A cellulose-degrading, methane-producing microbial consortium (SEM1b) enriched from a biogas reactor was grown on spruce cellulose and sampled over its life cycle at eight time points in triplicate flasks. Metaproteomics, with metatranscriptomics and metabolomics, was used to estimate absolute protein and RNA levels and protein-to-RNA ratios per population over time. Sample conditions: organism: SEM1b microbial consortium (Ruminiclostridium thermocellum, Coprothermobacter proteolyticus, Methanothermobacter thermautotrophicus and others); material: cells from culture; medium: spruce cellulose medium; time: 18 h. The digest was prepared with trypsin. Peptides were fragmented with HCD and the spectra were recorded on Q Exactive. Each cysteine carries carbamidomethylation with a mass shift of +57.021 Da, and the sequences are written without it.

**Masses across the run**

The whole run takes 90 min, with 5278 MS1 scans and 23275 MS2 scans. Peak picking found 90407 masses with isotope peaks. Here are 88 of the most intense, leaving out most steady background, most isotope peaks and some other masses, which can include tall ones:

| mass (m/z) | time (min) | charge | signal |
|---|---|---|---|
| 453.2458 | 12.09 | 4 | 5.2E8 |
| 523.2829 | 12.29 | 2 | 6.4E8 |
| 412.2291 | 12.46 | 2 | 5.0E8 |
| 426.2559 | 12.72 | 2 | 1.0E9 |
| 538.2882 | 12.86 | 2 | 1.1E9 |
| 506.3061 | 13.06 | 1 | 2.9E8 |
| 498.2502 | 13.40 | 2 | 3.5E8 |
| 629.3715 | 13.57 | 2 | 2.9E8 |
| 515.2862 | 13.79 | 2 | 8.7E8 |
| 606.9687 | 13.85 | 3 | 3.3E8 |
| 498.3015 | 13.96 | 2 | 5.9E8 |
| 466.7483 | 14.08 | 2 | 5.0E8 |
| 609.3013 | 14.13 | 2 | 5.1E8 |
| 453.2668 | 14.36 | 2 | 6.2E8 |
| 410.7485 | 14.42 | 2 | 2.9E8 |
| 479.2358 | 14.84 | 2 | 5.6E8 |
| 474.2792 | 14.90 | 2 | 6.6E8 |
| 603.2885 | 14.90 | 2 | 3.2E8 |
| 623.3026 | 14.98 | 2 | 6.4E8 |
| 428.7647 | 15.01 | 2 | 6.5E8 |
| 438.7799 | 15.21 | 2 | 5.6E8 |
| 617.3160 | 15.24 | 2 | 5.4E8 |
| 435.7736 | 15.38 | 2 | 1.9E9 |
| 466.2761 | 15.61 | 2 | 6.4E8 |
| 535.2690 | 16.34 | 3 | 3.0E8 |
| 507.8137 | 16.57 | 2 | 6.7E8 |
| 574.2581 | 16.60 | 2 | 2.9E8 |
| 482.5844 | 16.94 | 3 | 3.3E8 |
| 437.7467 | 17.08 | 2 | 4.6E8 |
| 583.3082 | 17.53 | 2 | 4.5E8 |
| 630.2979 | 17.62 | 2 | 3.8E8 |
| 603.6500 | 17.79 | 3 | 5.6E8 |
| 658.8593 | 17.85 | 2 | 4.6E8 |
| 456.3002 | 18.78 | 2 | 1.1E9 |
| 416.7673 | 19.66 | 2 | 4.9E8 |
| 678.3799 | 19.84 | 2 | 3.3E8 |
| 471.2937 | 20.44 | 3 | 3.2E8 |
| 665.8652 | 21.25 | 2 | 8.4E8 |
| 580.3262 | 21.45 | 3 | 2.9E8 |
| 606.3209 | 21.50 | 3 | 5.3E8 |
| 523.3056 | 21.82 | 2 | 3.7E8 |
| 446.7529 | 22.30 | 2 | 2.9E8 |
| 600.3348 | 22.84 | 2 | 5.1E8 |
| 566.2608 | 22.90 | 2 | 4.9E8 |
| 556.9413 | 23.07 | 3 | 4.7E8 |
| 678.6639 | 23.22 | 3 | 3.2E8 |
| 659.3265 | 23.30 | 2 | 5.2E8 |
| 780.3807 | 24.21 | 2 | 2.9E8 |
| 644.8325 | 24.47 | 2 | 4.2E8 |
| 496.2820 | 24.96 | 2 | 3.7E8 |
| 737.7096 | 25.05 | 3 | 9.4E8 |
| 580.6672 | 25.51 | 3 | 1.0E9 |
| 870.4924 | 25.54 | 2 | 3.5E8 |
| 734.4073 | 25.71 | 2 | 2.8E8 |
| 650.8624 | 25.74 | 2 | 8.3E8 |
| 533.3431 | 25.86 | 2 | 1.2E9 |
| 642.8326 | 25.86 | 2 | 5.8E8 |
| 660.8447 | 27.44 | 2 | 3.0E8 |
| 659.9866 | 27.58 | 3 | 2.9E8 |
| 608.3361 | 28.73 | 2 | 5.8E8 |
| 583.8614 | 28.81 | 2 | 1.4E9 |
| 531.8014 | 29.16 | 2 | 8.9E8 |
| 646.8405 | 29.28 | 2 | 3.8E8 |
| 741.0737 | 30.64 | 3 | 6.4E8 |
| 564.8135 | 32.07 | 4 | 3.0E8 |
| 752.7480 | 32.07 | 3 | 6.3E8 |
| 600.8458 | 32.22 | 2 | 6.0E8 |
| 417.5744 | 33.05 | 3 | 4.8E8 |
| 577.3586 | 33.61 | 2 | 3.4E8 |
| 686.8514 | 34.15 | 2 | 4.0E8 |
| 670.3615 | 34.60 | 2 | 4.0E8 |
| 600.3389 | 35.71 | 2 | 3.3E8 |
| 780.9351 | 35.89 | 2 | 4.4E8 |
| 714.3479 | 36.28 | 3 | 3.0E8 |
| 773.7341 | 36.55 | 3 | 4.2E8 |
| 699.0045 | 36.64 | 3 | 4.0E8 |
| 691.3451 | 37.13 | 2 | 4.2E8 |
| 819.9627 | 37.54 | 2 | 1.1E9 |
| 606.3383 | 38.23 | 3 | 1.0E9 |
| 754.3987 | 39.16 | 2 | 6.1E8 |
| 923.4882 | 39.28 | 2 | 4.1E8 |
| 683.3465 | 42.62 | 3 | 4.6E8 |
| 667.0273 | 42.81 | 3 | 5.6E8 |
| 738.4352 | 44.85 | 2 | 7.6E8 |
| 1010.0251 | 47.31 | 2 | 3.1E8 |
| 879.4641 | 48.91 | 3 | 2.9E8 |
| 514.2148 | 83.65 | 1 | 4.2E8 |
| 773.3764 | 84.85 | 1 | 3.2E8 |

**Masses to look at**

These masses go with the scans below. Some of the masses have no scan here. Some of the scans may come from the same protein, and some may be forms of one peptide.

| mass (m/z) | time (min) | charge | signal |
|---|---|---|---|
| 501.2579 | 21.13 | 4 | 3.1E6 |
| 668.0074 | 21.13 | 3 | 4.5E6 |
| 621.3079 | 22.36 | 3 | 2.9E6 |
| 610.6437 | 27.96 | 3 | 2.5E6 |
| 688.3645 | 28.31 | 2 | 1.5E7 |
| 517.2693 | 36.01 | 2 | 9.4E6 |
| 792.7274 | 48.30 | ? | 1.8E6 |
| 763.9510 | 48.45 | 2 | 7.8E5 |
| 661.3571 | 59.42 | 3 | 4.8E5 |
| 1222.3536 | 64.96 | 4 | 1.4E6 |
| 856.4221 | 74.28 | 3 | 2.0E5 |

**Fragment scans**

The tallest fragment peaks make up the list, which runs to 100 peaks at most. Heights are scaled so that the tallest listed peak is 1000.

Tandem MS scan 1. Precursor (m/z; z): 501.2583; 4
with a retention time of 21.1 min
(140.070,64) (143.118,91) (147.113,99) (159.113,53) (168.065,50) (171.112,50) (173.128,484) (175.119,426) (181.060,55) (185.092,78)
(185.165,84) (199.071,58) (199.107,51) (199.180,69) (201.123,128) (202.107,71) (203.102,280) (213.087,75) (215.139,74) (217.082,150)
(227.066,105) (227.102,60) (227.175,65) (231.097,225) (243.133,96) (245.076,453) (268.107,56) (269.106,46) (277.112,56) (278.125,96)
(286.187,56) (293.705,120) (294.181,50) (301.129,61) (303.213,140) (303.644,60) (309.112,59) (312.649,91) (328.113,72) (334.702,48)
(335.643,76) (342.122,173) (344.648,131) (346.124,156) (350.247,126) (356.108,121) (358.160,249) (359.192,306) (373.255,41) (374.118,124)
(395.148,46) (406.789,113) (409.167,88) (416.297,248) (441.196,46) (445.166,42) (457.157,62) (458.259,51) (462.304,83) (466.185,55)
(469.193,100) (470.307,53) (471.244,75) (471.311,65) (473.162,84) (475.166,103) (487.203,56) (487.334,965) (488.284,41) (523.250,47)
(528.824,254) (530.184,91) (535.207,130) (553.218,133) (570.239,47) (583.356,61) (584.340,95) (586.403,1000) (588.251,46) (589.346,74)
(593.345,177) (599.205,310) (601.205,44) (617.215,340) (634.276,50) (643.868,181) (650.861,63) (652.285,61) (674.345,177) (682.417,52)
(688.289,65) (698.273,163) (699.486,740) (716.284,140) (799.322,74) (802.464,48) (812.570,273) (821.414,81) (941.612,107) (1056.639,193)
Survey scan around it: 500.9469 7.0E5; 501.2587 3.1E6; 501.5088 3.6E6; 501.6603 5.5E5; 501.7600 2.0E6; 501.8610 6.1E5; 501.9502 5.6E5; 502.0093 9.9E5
Fragment ions: y1+ +R (175.119); y2+ +K (303.213); y3+ +L (416.297); y4+ +A (487.334); y5+ +V (586.403); y5++ (293.705); y6+ +L (699.486); y6++ (350.247); y7+ +L (812.570); y7++ (406.789); y8+ +E (941.612); y8++ (471.311); y9+ +D (1056.639); y9++ (528.824); y10++ +E (593.345); y11++ +T (643.868); b3+ +M(ox)GH (342.122); b4+ +M (473.162); b5+ +G (530.184); b6+ +S (617.215); b6++ (309.112); b7+ +V (716.284); b8++ +T (409.167); y2-NH3+ (286.187); y4-NH3+ (470.307); y8-H2O++ (462.304); y10-H2O++ (584.340); b3-CH4SO+ (278.125); b5-CH4SO+ (466.185); b6-CH4SO+ (553.218); b6-H2O+ (599.205); b7-CH4SO+ (652.285); b7-H2O+ (698.273); b8-H2O+ (799.322); a4+ (445.166); a7+ (688.289); VA-CO internal (143.118); VA internal (171.112); VT-CO internal (173.128); LL-CO internal (199.180); VT internal (201.123); TE-CO internal (203.102); TE-H2O internal (213.087); EL-CO internal (215.139); ED-CO internal (217.082); ED-H2O internal (227.066); LL internal (227.175); TE internal (231.097); EL internal (243.133); ED internal (245.076); HM internal (269.106); TED-H2O internal (328.113); TED internal (346.124); EDE-H2O internal (356.108); DEL internal (358.160); EDE internal (374.118); DELL internal (471.244); TEDE internal (475.166); EDEL internal (487.203)
Assignment: M(ox)GHMGSVTEDELLVALKR
Match confidence: 0.95
Runners-up: MGHM(ox)GSVTEDELLVALKR, 0.05
Too few site-determining ions to place the modification firmly.

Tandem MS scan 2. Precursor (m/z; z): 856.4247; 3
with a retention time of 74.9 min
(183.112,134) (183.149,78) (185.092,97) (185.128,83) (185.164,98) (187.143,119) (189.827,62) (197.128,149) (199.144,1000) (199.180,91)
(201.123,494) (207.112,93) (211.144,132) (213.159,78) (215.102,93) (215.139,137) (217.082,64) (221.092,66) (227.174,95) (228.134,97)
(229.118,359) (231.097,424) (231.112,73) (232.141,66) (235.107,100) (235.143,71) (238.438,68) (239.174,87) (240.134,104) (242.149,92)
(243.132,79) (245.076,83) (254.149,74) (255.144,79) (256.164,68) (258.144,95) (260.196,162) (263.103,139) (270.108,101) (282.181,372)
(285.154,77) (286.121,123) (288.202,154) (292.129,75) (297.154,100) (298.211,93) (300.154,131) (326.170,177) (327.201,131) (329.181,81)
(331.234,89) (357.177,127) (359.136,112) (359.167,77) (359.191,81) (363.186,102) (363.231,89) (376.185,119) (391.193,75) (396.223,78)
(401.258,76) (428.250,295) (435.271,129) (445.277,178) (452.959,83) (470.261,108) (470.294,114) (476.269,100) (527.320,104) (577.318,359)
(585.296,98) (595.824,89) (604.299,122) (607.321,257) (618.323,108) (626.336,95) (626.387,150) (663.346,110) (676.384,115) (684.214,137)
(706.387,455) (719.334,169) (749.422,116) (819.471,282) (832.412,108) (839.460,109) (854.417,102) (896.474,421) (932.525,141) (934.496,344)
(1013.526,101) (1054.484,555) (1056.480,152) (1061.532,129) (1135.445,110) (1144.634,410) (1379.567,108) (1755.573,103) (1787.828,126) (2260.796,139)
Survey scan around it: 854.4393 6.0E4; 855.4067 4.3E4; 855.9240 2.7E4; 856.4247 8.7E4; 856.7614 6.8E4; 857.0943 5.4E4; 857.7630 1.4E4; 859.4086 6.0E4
Fragment ions: -
Assignment: no peptide assigned

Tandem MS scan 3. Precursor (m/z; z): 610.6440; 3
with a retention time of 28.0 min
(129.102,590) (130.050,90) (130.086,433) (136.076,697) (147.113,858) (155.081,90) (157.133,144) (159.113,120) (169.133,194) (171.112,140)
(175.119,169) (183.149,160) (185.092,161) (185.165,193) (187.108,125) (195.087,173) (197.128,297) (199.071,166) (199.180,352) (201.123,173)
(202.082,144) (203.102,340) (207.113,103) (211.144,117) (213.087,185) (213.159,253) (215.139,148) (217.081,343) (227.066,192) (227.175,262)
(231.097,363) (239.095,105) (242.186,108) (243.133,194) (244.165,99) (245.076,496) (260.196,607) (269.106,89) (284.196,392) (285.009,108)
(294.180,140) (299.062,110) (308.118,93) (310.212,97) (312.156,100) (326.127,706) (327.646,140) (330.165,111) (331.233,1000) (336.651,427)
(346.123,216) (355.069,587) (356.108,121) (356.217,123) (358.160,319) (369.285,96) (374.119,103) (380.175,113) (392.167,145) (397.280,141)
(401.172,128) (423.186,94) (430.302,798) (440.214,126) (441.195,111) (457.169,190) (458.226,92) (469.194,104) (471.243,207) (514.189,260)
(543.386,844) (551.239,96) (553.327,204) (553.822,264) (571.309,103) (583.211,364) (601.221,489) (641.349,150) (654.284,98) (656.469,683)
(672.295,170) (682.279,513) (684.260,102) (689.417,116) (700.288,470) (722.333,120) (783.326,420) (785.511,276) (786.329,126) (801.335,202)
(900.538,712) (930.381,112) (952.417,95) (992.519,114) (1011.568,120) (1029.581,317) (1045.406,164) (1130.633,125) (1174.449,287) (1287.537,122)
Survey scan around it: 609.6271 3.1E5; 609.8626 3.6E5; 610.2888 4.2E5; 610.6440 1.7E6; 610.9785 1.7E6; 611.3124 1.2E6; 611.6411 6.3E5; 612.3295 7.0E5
Fragment ions: y1+ +K (147.113); y2+ +L (260.196); y3+ +A (331.233); y4+ +V (430.302); y5+ +L (543.386); y6+ +L (656.469); y7+ +E (785.511); y8+ +D (900.538); y9+ +E (1029.581); y10+ +T (1130.633); b3+ +MGH (326.127); b4+ +M (457.169); b5+ +G (514.189); b6+ +S (601.221); b7+ +V (700.288); b8+ +T (801.335); b8++ (401.172); b9+ +E (930.381); b10+ +D (1045.406); b11+ +E (1174.449); b12+ +L (1287.537); y1-H2O+ (129.102); y1-NH3+ (130.086); y2-H2O+ (242.186); y9-H2O+ (1011.568); b3-H2O+ (308.118); b6-H2O+ (583.211); b7-H2O+ (682.279); b8-H2O+ (783.326); b8-H2O++ (392.167); a7+ (672.295); SV-CO internal (159.113); VA internal (171.112); LV-CO internal (185.165); SV internal (187.108); GH internal (195.087); LL-CO internal (199.180); VT internal (201.123); TE-CO internal (203.102); TE-H2O internal (213.087); LV internal (213.159); EL-CO internal (215.139); ED-CO internal (217.081); ED-H2O internal (227.066); LL internal (227.175); TE internal (231.097); EL internal (243.133); ED internal (245.076); HM internal (269.106); LVA internal (284.196); VTE-H2O internal (312.156); VTE internal (330.165); TED internal (346.123); EDE-H2O internal (356.108); ELL internal (356.217); DEL internal (358.160); EDE internal (374.119); LLVA internal (397.280); DELL internal (471.243)
Assignment: MGHMGSVTEDELLVALK
Match confidence: 0.99

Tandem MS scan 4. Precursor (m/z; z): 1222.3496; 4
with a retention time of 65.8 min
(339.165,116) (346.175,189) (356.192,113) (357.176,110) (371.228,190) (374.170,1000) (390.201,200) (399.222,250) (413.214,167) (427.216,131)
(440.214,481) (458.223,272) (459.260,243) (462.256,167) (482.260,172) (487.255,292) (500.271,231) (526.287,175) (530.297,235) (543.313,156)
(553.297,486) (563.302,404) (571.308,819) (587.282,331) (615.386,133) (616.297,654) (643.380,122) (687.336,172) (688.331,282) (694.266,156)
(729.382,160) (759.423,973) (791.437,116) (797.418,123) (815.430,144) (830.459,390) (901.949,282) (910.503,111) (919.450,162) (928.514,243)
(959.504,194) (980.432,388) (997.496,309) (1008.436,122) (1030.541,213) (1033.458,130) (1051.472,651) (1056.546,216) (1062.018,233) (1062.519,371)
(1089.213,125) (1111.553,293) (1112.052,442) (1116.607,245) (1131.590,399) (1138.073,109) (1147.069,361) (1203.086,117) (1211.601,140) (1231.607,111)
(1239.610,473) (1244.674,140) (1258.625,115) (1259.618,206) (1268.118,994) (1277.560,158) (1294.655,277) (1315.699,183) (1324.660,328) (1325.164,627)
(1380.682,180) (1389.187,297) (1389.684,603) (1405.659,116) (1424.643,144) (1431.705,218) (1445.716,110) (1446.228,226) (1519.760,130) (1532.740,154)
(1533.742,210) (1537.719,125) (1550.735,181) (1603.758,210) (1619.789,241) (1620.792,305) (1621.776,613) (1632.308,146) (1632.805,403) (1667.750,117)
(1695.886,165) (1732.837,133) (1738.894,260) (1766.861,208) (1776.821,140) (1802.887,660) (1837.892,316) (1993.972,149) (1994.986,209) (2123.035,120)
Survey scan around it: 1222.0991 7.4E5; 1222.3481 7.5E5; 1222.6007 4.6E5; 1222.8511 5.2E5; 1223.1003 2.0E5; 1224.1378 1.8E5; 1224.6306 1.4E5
Fragment ions: -
Assignment: unidentified

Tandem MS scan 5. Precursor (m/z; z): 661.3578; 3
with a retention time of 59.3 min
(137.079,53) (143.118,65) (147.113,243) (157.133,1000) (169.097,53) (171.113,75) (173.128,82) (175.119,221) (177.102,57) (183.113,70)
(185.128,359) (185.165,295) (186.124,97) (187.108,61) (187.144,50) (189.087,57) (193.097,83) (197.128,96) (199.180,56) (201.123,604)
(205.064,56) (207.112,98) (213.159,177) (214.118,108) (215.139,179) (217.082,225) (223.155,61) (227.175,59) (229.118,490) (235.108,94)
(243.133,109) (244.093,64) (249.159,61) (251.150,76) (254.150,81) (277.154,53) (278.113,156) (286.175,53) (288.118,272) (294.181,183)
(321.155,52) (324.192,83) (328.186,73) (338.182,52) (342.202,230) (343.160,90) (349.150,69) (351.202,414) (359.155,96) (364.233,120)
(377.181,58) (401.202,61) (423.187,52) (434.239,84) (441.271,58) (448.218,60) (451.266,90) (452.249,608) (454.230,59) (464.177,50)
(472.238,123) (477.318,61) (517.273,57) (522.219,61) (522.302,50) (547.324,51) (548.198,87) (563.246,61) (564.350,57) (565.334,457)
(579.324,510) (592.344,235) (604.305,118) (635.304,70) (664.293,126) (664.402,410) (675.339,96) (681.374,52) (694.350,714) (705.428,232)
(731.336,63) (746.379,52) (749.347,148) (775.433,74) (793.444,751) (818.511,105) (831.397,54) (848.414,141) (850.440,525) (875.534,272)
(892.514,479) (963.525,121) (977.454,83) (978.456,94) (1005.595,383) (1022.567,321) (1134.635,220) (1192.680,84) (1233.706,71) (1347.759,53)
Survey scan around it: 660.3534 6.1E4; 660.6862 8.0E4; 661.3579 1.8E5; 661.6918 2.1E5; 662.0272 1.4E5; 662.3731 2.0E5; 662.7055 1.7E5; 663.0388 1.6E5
Fragment ions: y1+ +K (147.113); y2+ +F (294.181); y3+ +G (351.202); y4+ +T (452.249); y5+ +L (565.334); y6+ +V (664.402); y7+ +E (793.444); y8+ +V (892.514); y9+ +L (1005.595); y10+ +E (1134.635); y11+ +V (1233.706); y12+ +N (1347.759); b2+ +AI (185.128); b3+ +T (286.175); b4+ +D (401.202); b5+ +A (472.238); b6+ +Y (635.304); b7+ +N (749.347); b8+ +V (848.414); b9+ +E (977.454); y2-NH3+ (277.154); y4-H2O+ (434.239); y5-H2O+ (547.324); y6-NH3++ (324.192); y7-H2O+ (775.433); b5-H2O+ (454.230); b7-H2O+ (731.336); a2+ (157.133); LV-CO internal (185.165); NV-CO internal (186.124); IT-CO internal (187.144); TD-CO internal (189.087); IT-H2O internal (197.128); VE-CO internal (201.123); AY-CO internal (207.112); LV internal (213.159); NV internal (214.118); IT internal (215.139); TD internal (217.082); VE internal (229.118); AY internal (235.108); EL internal (243.133); YN internal (278.113); TDA internal (288.118); VEV internal (328.186); VEL internal (342.202); NVE internal (343.160); AYN internal (349.150); YNV internal (377.181); VELV internal (441.271); AYNV internal (448.218); DAYN internal (464.177); b9+ isotope (978.456)
Assignment: AITDAYNVELVEVLTGFK
Match confidence: 0.90

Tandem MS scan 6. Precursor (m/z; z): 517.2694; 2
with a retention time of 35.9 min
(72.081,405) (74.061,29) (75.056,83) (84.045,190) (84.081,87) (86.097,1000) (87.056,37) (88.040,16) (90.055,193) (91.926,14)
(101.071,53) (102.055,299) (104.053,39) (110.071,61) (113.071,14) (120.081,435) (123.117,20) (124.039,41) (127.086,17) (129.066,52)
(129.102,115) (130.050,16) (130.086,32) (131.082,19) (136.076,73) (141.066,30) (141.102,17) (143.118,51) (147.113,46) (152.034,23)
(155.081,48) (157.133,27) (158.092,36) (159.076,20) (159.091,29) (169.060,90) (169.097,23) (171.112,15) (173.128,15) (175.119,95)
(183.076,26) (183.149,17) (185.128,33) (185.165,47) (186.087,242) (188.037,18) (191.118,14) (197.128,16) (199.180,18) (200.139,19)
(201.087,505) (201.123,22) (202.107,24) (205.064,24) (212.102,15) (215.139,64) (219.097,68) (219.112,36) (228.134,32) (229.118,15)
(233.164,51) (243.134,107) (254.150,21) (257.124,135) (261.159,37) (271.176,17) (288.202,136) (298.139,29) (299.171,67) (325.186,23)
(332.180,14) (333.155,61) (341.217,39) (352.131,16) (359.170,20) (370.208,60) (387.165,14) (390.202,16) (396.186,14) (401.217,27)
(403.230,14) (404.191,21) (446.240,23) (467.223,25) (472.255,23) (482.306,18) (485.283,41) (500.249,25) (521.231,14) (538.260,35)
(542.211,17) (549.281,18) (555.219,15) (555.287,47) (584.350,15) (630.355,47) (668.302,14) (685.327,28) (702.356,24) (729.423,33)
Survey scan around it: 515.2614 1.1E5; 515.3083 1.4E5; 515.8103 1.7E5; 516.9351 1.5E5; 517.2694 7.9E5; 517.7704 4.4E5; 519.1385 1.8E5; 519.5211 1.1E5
Fragment ions: y1+ +A (90.055); y2+ +E (219.097); y3+ +L (332.180); b2+ +GQ (186.087); b3+ +A (257.124); b4+ +L (370.208); b6+ +NA (555.287); b7+ +F (702.356); y2-H2O+ (201.087); b2-NH3+ (169.060); b5-NH3+ (467.223); b6-NH3+ (538.260); b7-NH3+ (685.327); a2+ (158.092); AL-CO internal (157.133); AL internal (185.128); AF-CO internal (191.118); LN-CO internal (200.139); LE-CO internal (215.139); AF internal (219.112); LN internal (228.134); FL-CO internal (233.164); LE internal (243.134); FL internal (261.159); ALN internal (299.171); NAF internal (333.155); FLE internal (390.202); LNAF internal (446.240); immonium E-H2O (84.045); immonium L/I (86.097); immonium N (87.056); immonium Q (101.071); immonium E (102.055); immonium F (120.081)
Assignment: GQALNAFLEA
Match confidence: 0.99

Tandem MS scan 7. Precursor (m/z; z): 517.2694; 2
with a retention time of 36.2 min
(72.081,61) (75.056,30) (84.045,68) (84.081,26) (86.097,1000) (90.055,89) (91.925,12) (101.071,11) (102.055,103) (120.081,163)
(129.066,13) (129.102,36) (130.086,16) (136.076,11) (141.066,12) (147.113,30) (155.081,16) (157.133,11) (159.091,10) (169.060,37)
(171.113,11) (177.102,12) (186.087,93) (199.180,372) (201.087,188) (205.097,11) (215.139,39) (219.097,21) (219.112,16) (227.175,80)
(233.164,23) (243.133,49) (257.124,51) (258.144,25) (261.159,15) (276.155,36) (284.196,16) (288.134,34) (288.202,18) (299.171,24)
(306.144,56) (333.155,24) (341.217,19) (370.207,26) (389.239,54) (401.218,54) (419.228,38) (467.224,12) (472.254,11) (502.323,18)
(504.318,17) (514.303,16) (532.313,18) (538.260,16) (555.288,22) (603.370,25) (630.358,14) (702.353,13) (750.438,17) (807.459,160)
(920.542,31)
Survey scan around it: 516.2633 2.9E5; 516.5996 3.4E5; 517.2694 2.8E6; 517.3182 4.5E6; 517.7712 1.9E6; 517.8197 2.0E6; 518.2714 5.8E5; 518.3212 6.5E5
Same precursor as scan 6 and at about the same time. Recurring here: scan 6's b2+, b3+, b4+, b6+, b7+, y1+ and y2+.
Fragment ions: y1+ +A (90.055); y2+ +E (219.097); b2+ +GQ (186.087); b3+ +A (257.124); b4+ +L (370.207); b6+ +NA (555.288); b7+ +F (702.353); y2-H2O+ (201.087); b2-NH3+ (169.060); b5-NH3+ (467.224); b6-NH3+ (538.260); LE-CO internal (215.139); AF internal (219.112); FL-CO internal (233.164); LE internal (243.133); FL internal (261.159); ALN internal (299.171); NAF internal (333.155); immonium E-H2O (84.045); immonium L/I (86.097); immonium Q (101.071); immonium E (102.055); immonium F (120.081)
Assignment: GQALNAFLEA
Match confidence: 0.99
Likely interfering peptide: LLGFTILEK, 2+, precursor 517.32. Ions: y1+ (147.113); b2+ (227.175); y2+ (276.155); b3+ (284.196); y3+ (389.239); y4+ (502.323); b5+ (532.313); y5+ (603.370); y6+ (750.438); y7+ (807.459); y8+ (920.542)

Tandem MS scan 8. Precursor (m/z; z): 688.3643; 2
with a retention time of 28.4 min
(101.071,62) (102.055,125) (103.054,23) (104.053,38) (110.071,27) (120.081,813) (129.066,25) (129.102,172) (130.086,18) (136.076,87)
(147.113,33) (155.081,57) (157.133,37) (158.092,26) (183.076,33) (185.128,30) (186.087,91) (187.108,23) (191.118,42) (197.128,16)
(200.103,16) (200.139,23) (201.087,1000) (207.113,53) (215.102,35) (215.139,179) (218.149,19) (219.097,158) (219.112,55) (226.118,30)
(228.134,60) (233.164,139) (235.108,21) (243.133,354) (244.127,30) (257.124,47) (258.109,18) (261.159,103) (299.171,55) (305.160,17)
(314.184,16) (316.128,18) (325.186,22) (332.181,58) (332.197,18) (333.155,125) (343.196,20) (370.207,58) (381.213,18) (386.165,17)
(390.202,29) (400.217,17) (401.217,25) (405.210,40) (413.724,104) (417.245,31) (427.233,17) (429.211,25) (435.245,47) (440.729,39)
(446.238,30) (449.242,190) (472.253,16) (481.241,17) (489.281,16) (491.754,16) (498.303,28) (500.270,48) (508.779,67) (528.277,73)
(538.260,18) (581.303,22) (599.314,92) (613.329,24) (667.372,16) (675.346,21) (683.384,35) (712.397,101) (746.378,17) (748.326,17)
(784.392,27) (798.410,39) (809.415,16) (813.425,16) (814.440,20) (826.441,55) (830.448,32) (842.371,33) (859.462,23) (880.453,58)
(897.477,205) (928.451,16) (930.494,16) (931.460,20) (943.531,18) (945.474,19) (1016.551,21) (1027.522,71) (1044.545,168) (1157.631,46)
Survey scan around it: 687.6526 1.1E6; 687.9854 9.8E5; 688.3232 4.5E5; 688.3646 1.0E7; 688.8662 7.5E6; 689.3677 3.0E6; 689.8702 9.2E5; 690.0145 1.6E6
Relative to scan 6, the neutral mass is about 342.19 Da heavier. The peaks in common include scan 6's y2+ and y3+. Moved by the same mass: that scan's b2+ to 528.277 (b5+ here), b3+ to 599.314 (b6+ here), b4+ to 712.397 (b7+ here), b6+ to 897.477 (b9+ here), b7+ to 1044.545 (b10+ here).
Fragment ions: y2+ +EA (219.097); y3+ +L (332.181); b2+ +VD (215.102); b3+ +K (343.196); b4+ +G (400.217); b5+ +Q (528.277); b6+ +A (599.314); b7+ +L (712.397); b8+ +N (826.441); b8++ (413.724); b9+ +A (897.477); b9++ (449.242); b10+ +F (1044.545); b11+ +L (1157.631); y2-H2O+ (201.087); b3-H2O+ (325.186); b6-H2O+ (581.303); b8-NH3+ (809.415); b8-NH3++ (405.210); b9-NH3+ (880.453); b9-NH3++ (440.729); b10-NH3+ (1027.522); a2+ (187.108); a10+ (1016.551); AL-CO internal (157.133); GQ-CO internal (158.092); AL internal (185.128); GQ internal (186.087); AF-CO internal (191.118); QA internal (200.103); LN-CO internal (200.139); LE-CO internal (215.139); AF internal (219.112); LN internal (228.134); FL-CO internal (233.164); LE internal (243.133); DK internal (244.127); GQA internal (257.124); FL internal (261.159); ALN internal (299.171); KGQ internal (314.184); AFL internal (332.197); NAF internal (333.155); GQAL internal (370.207); FLE internal (390.202); QALN internal (427.233); DKGQ internal (429.211); LNAF internal (446.238); immonium Q (101.071); immonium E (102.055); immonium F (120.081)
Assignment: VDKGQALNAFLEA
Match confidence: 0.99

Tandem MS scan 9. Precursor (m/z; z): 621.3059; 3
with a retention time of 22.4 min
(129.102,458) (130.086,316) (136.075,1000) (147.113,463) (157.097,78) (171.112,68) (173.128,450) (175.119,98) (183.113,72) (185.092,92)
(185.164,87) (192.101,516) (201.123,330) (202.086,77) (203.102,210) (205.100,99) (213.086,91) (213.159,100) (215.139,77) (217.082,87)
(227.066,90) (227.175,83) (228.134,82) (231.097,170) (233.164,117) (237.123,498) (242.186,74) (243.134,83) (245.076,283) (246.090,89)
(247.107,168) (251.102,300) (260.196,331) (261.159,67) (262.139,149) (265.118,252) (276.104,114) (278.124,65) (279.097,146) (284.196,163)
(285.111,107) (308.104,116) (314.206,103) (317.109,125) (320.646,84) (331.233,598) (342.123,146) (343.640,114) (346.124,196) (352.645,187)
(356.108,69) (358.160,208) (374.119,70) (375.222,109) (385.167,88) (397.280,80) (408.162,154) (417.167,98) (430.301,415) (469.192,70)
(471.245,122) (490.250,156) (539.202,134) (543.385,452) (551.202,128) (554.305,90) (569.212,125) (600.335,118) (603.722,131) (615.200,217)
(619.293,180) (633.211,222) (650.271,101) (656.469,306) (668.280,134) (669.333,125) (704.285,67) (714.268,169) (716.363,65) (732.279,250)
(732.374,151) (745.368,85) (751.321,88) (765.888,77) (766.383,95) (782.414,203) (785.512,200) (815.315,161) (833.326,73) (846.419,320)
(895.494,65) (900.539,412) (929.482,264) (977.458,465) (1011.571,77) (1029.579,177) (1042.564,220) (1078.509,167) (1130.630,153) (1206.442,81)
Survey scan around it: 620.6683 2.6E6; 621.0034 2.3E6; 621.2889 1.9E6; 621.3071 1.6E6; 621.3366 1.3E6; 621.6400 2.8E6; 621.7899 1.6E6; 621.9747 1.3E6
Against scan 3, this peptide measures about 31.99 Da heavier. The peaks in common include that scan's y3+, y4+, y5+, y6+, y7+, y8+, y9+ and y10+. Shifted by that mass, divided by the ion's charge: that scan's b6+ to 633.211, b7+ to 732.279, b8+ to 833.326, b8++ to 417.167, b11+ to 1206.442.
Fragment ions: y1+ +K (147.113); y2+ +L (260.196); y3+ +A (331.233); y4+ +V (430.301); y5+ +L (543.385); y6+ +L (656.469); y7+ +E (785.512); y8+ +D (900.539); y9+ +E (1029.579); y10+ +T (1130.630); b3+ +M(ox)GH (342.123); b6+ +M(ox)GS (633.211); b6++ (317.109); b7+ +V (732.279); b8+ +T (833.326); b8++ (417.167); b10++ +ED (539.202); b11+ +E (1206.442); b11++ (603.722); y1-H2O+ (129.102); y1-NH3+ (130.086); y2-H2O+ (242.186); y3-NH3+ (314.206); y9-H2O+ (1011.571); b3-CH4SO+ (278.124); b6-CH4SO+ (569.212); b6-H2O+ (615.200); b6-H2O++ (308.104); b7-CH4SO+ (668.280); b7-H2O+ (714.268); b8-H2O+ (815.315); b8-H2O++ (408.162); a7+ (704.285); LVA internal (284.196); TED internal (346.124); EDE-H2O internal (356.108); DEL internal (358.160); EDE internal (374.119); LLVA internal (397.280); DELL internal (471.245)
Assignment: M(ox)GHM(ox)GSVTEDELLVALK
Match confidence: 0.99

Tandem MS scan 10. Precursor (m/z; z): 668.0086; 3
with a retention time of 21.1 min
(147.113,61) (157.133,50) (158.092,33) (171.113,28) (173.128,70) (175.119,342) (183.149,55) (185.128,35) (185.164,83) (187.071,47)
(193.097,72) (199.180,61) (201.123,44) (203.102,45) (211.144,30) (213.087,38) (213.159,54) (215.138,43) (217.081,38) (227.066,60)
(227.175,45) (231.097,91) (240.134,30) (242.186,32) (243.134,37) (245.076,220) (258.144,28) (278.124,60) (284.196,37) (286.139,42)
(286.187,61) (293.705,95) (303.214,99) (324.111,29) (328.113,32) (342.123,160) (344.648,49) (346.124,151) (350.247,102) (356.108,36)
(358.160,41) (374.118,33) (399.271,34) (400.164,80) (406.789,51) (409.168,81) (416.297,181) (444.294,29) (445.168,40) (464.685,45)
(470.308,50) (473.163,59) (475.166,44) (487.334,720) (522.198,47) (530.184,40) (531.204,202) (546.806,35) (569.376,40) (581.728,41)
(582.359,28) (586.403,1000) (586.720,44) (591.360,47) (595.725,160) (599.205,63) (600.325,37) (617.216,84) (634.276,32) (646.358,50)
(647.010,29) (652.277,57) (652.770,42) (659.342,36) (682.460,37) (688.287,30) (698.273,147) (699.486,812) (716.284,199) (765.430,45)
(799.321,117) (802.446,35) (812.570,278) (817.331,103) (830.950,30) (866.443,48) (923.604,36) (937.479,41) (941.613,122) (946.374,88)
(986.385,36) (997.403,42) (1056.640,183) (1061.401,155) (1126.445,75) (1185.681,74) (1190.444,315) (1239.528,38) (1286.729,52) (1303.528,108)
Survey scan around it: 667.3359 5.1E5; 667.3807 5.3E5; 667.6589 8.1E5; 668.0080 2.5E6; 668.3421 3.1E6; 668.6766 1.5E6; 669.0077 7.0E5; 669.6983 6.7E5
Same neutral mass as scan 1, in a different charge state and at about the same time. Recurring here: scan 1's y5+, y5++, y6+, y6++, y7+, y7++, y8+ and y9+.
Fragment ions: y1+ +R (175.119); y2+ +K (303.214); y3+ +L (416.297); y4+ +A (487.334); y5+ +V (586.403); y5++ (293.705); y6+ +L (699.486); y6++ (350.247); y7+ +L (812.570); y7++ (406.789); y8+ +E (941.613); y9+ +D (1056.640); y10+ +E (1185.681); y11+ +T (1286.729); y14++ +GSV (765.430); y15++ +M (830.950); b3+ +M(ox)GH (342.123); b4+ +M (473.163); b5+ +G (530.184); b6+ +S (617.216); b7+ +V (716.284); b8+ +T (817.331); b8++ (409.168); b9+ +E (946.374); b10+ +D (1061.401); b10++ (531.204); b11+ +E (1190.444); b11++ (595.725); b12+ +L (1303.528); y1-NH3+ (158.092); y2-NH3+ (286.187); y3-NH3+ (399.271); y4-NH3+ (470.308); y5-NH3+ (569.376); y6-NH3+ (682.460); y8-H2O+ (923.604); b3-CH4SO+ (278.124); b3-H2O+ (324.111); b6-H2O+ (599.205); b7-H2O+ (698.273); b8-H2O+ (799.321); b8-H2O++ (400.164); b9-H2O++ (464.685); b10-CH4SO+ (997.403); b10-H2O++ (522.198); b11-CH4SO+ (1126.445); b11-H2O++ (586.720); b12-CH4SO+ (1239.528); a4+ (445.168); a7+ (688.287); AL-CO internal (157.133); VA internal (171.113); VT-CO internal (173.128); AL internal (185.128); LV-CO internal (185.164); LL-CO internal (199.180); VT internal (201.123); TE-CO internal (203.102); TE-H2O internal (213.087); LV internal (213.159); EL-CO internal (215.138); ED-CO internal (217.081); ED-H2O internal (227.066); LL internal (227.175); TE internal (231.097); LK internal (242.186); EL internal (243.134); ED internal (245.076); LVA internal (284.196); TED-H2O internal (328.113); TED internal (346.124); EDE-H2O internal (356.108); DEL internal (358.160); EDE internal (374.118); TEDE internal (475.166)
Assignment: M(ox)GHMGSVTEDELLVALKR
Match confidence: 0.99

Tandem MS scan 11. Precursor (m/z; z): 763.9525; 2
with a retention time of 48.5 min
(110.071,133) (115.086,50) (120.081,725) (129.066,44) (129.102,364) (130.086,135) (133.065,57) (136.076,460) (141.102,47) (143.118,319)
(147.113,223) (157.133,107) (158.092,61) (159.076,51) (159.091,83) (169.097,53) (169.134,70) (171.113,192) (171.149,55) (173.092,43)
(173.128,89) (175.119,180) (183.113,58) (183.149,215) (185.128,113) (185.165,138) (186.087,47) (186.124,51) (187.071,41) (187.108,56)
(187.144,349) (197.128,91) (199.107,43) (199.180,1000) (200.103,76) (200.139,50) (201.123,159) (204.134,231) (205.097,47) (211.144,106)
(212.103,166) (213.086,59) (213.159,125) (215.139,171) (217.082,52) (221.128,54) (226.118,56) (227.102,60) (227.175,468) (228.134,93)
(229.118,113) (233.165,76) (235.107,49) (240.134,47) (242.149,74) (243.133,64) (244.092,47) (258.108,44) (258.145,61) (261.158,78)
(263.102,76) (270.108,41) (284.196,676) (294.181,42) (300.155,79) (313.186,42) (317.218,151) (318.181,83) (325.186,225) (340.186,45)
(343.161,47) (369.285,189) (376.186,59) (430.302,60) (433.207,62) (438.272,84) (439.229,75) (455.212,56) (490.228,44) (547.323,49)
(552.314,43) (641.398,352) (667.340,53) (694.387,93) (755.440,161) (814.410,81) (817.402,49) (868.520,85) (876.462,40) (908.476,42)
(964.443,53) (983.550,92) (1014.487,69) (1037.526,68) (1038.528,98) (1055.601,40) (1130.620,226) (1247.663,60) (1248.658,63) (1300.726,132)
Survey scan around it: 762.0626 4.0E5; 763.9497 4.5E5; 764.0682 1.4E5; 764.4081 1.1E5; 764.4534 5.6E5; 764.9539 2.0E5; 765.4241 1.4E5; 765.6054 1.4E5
Fragment ions: y1+ +K (147.113); y2+ +G (204.134); y3+ +I (317.218); y4+ +L (430.302); y6+ +PN (641.398); y7+ +N (755.440); y8+ +I (868.520); y10+ +FD (1130.620); y12+ +GI (1300.726); b2+ +LI (227.175); b3+ +G (284.196); b9+ (983.550); y1-H2O+ (129.102); y1-NH3+ (130.086); y2-H2O+ (186.124); y2-NH3+ (187.108); a2+ (199.180); GIF internal (318.181); INP internal (325.186); DIN internal (343.161); IFD internal (376.186); GIFD internal (433.207); PNLI internal (438.272); INPN internal (439.229); FDIN internal (490.228); immonium F (120.081)
Assignment: LIGIFDINPNLIGK
Match confidence: 0.99

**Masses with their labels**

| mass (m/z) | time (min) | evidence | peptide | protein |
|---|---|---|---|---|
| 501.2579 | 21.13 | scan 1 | M(ox)GHMGSVTEDELLVALKR (site uncertain) | Alanine--glyoxylate aminotransferase 1 (B5Y5X4) |
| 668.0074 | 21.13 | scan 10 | M(ox)GHMGSVTEDELLVALKR | Alanine--glyoxylate aminotransferase 1 (B5Y5X4) |
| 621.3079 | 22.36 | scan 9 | M(ox)GHM(ox)GSVTEDELLVALK | Alanine--glyoxylate aminotransferase 1 (B5Y5X4) |
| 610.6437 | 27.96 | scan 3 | MGHMGSVTEDELLVALK | Alanine--glyoxylate aminotransferase 1 (B5Y5X4) |
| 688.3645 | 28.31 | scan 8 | VDKGQALNAFLEA | Alanine--glyoxylate aminotransferase 1 (B5Y5X4) |
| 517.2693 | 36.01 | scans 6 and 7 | GQALNAFLEA | Alanine--glyoxylate aminotransferase 1 (B5Y5X4) |
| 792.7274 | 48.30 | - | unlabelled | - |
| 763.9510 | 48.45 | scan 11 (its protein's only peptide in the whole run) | LIGIFDINPNLIGK | rex (rests on one peptide) |
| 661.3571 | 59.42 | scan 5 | AITDAYNVELVEVLTGFK | Phosphoglucomutase (A3DEW8) |
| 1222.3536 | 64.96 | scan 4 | unlabelled | - |
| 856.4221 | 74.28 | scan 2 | unlabelled | - |

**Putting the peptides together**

- Scans 1, 3, 6, 7, 8, 9 and 10: 4 peptides of Alanine--glyoxylate aminotransferase 1 (COPRO5265_1352, B5Y5X4, Coprothermobacter proteolyticus). These scans cover residues 335-352 and 364-376 of its 376 residues.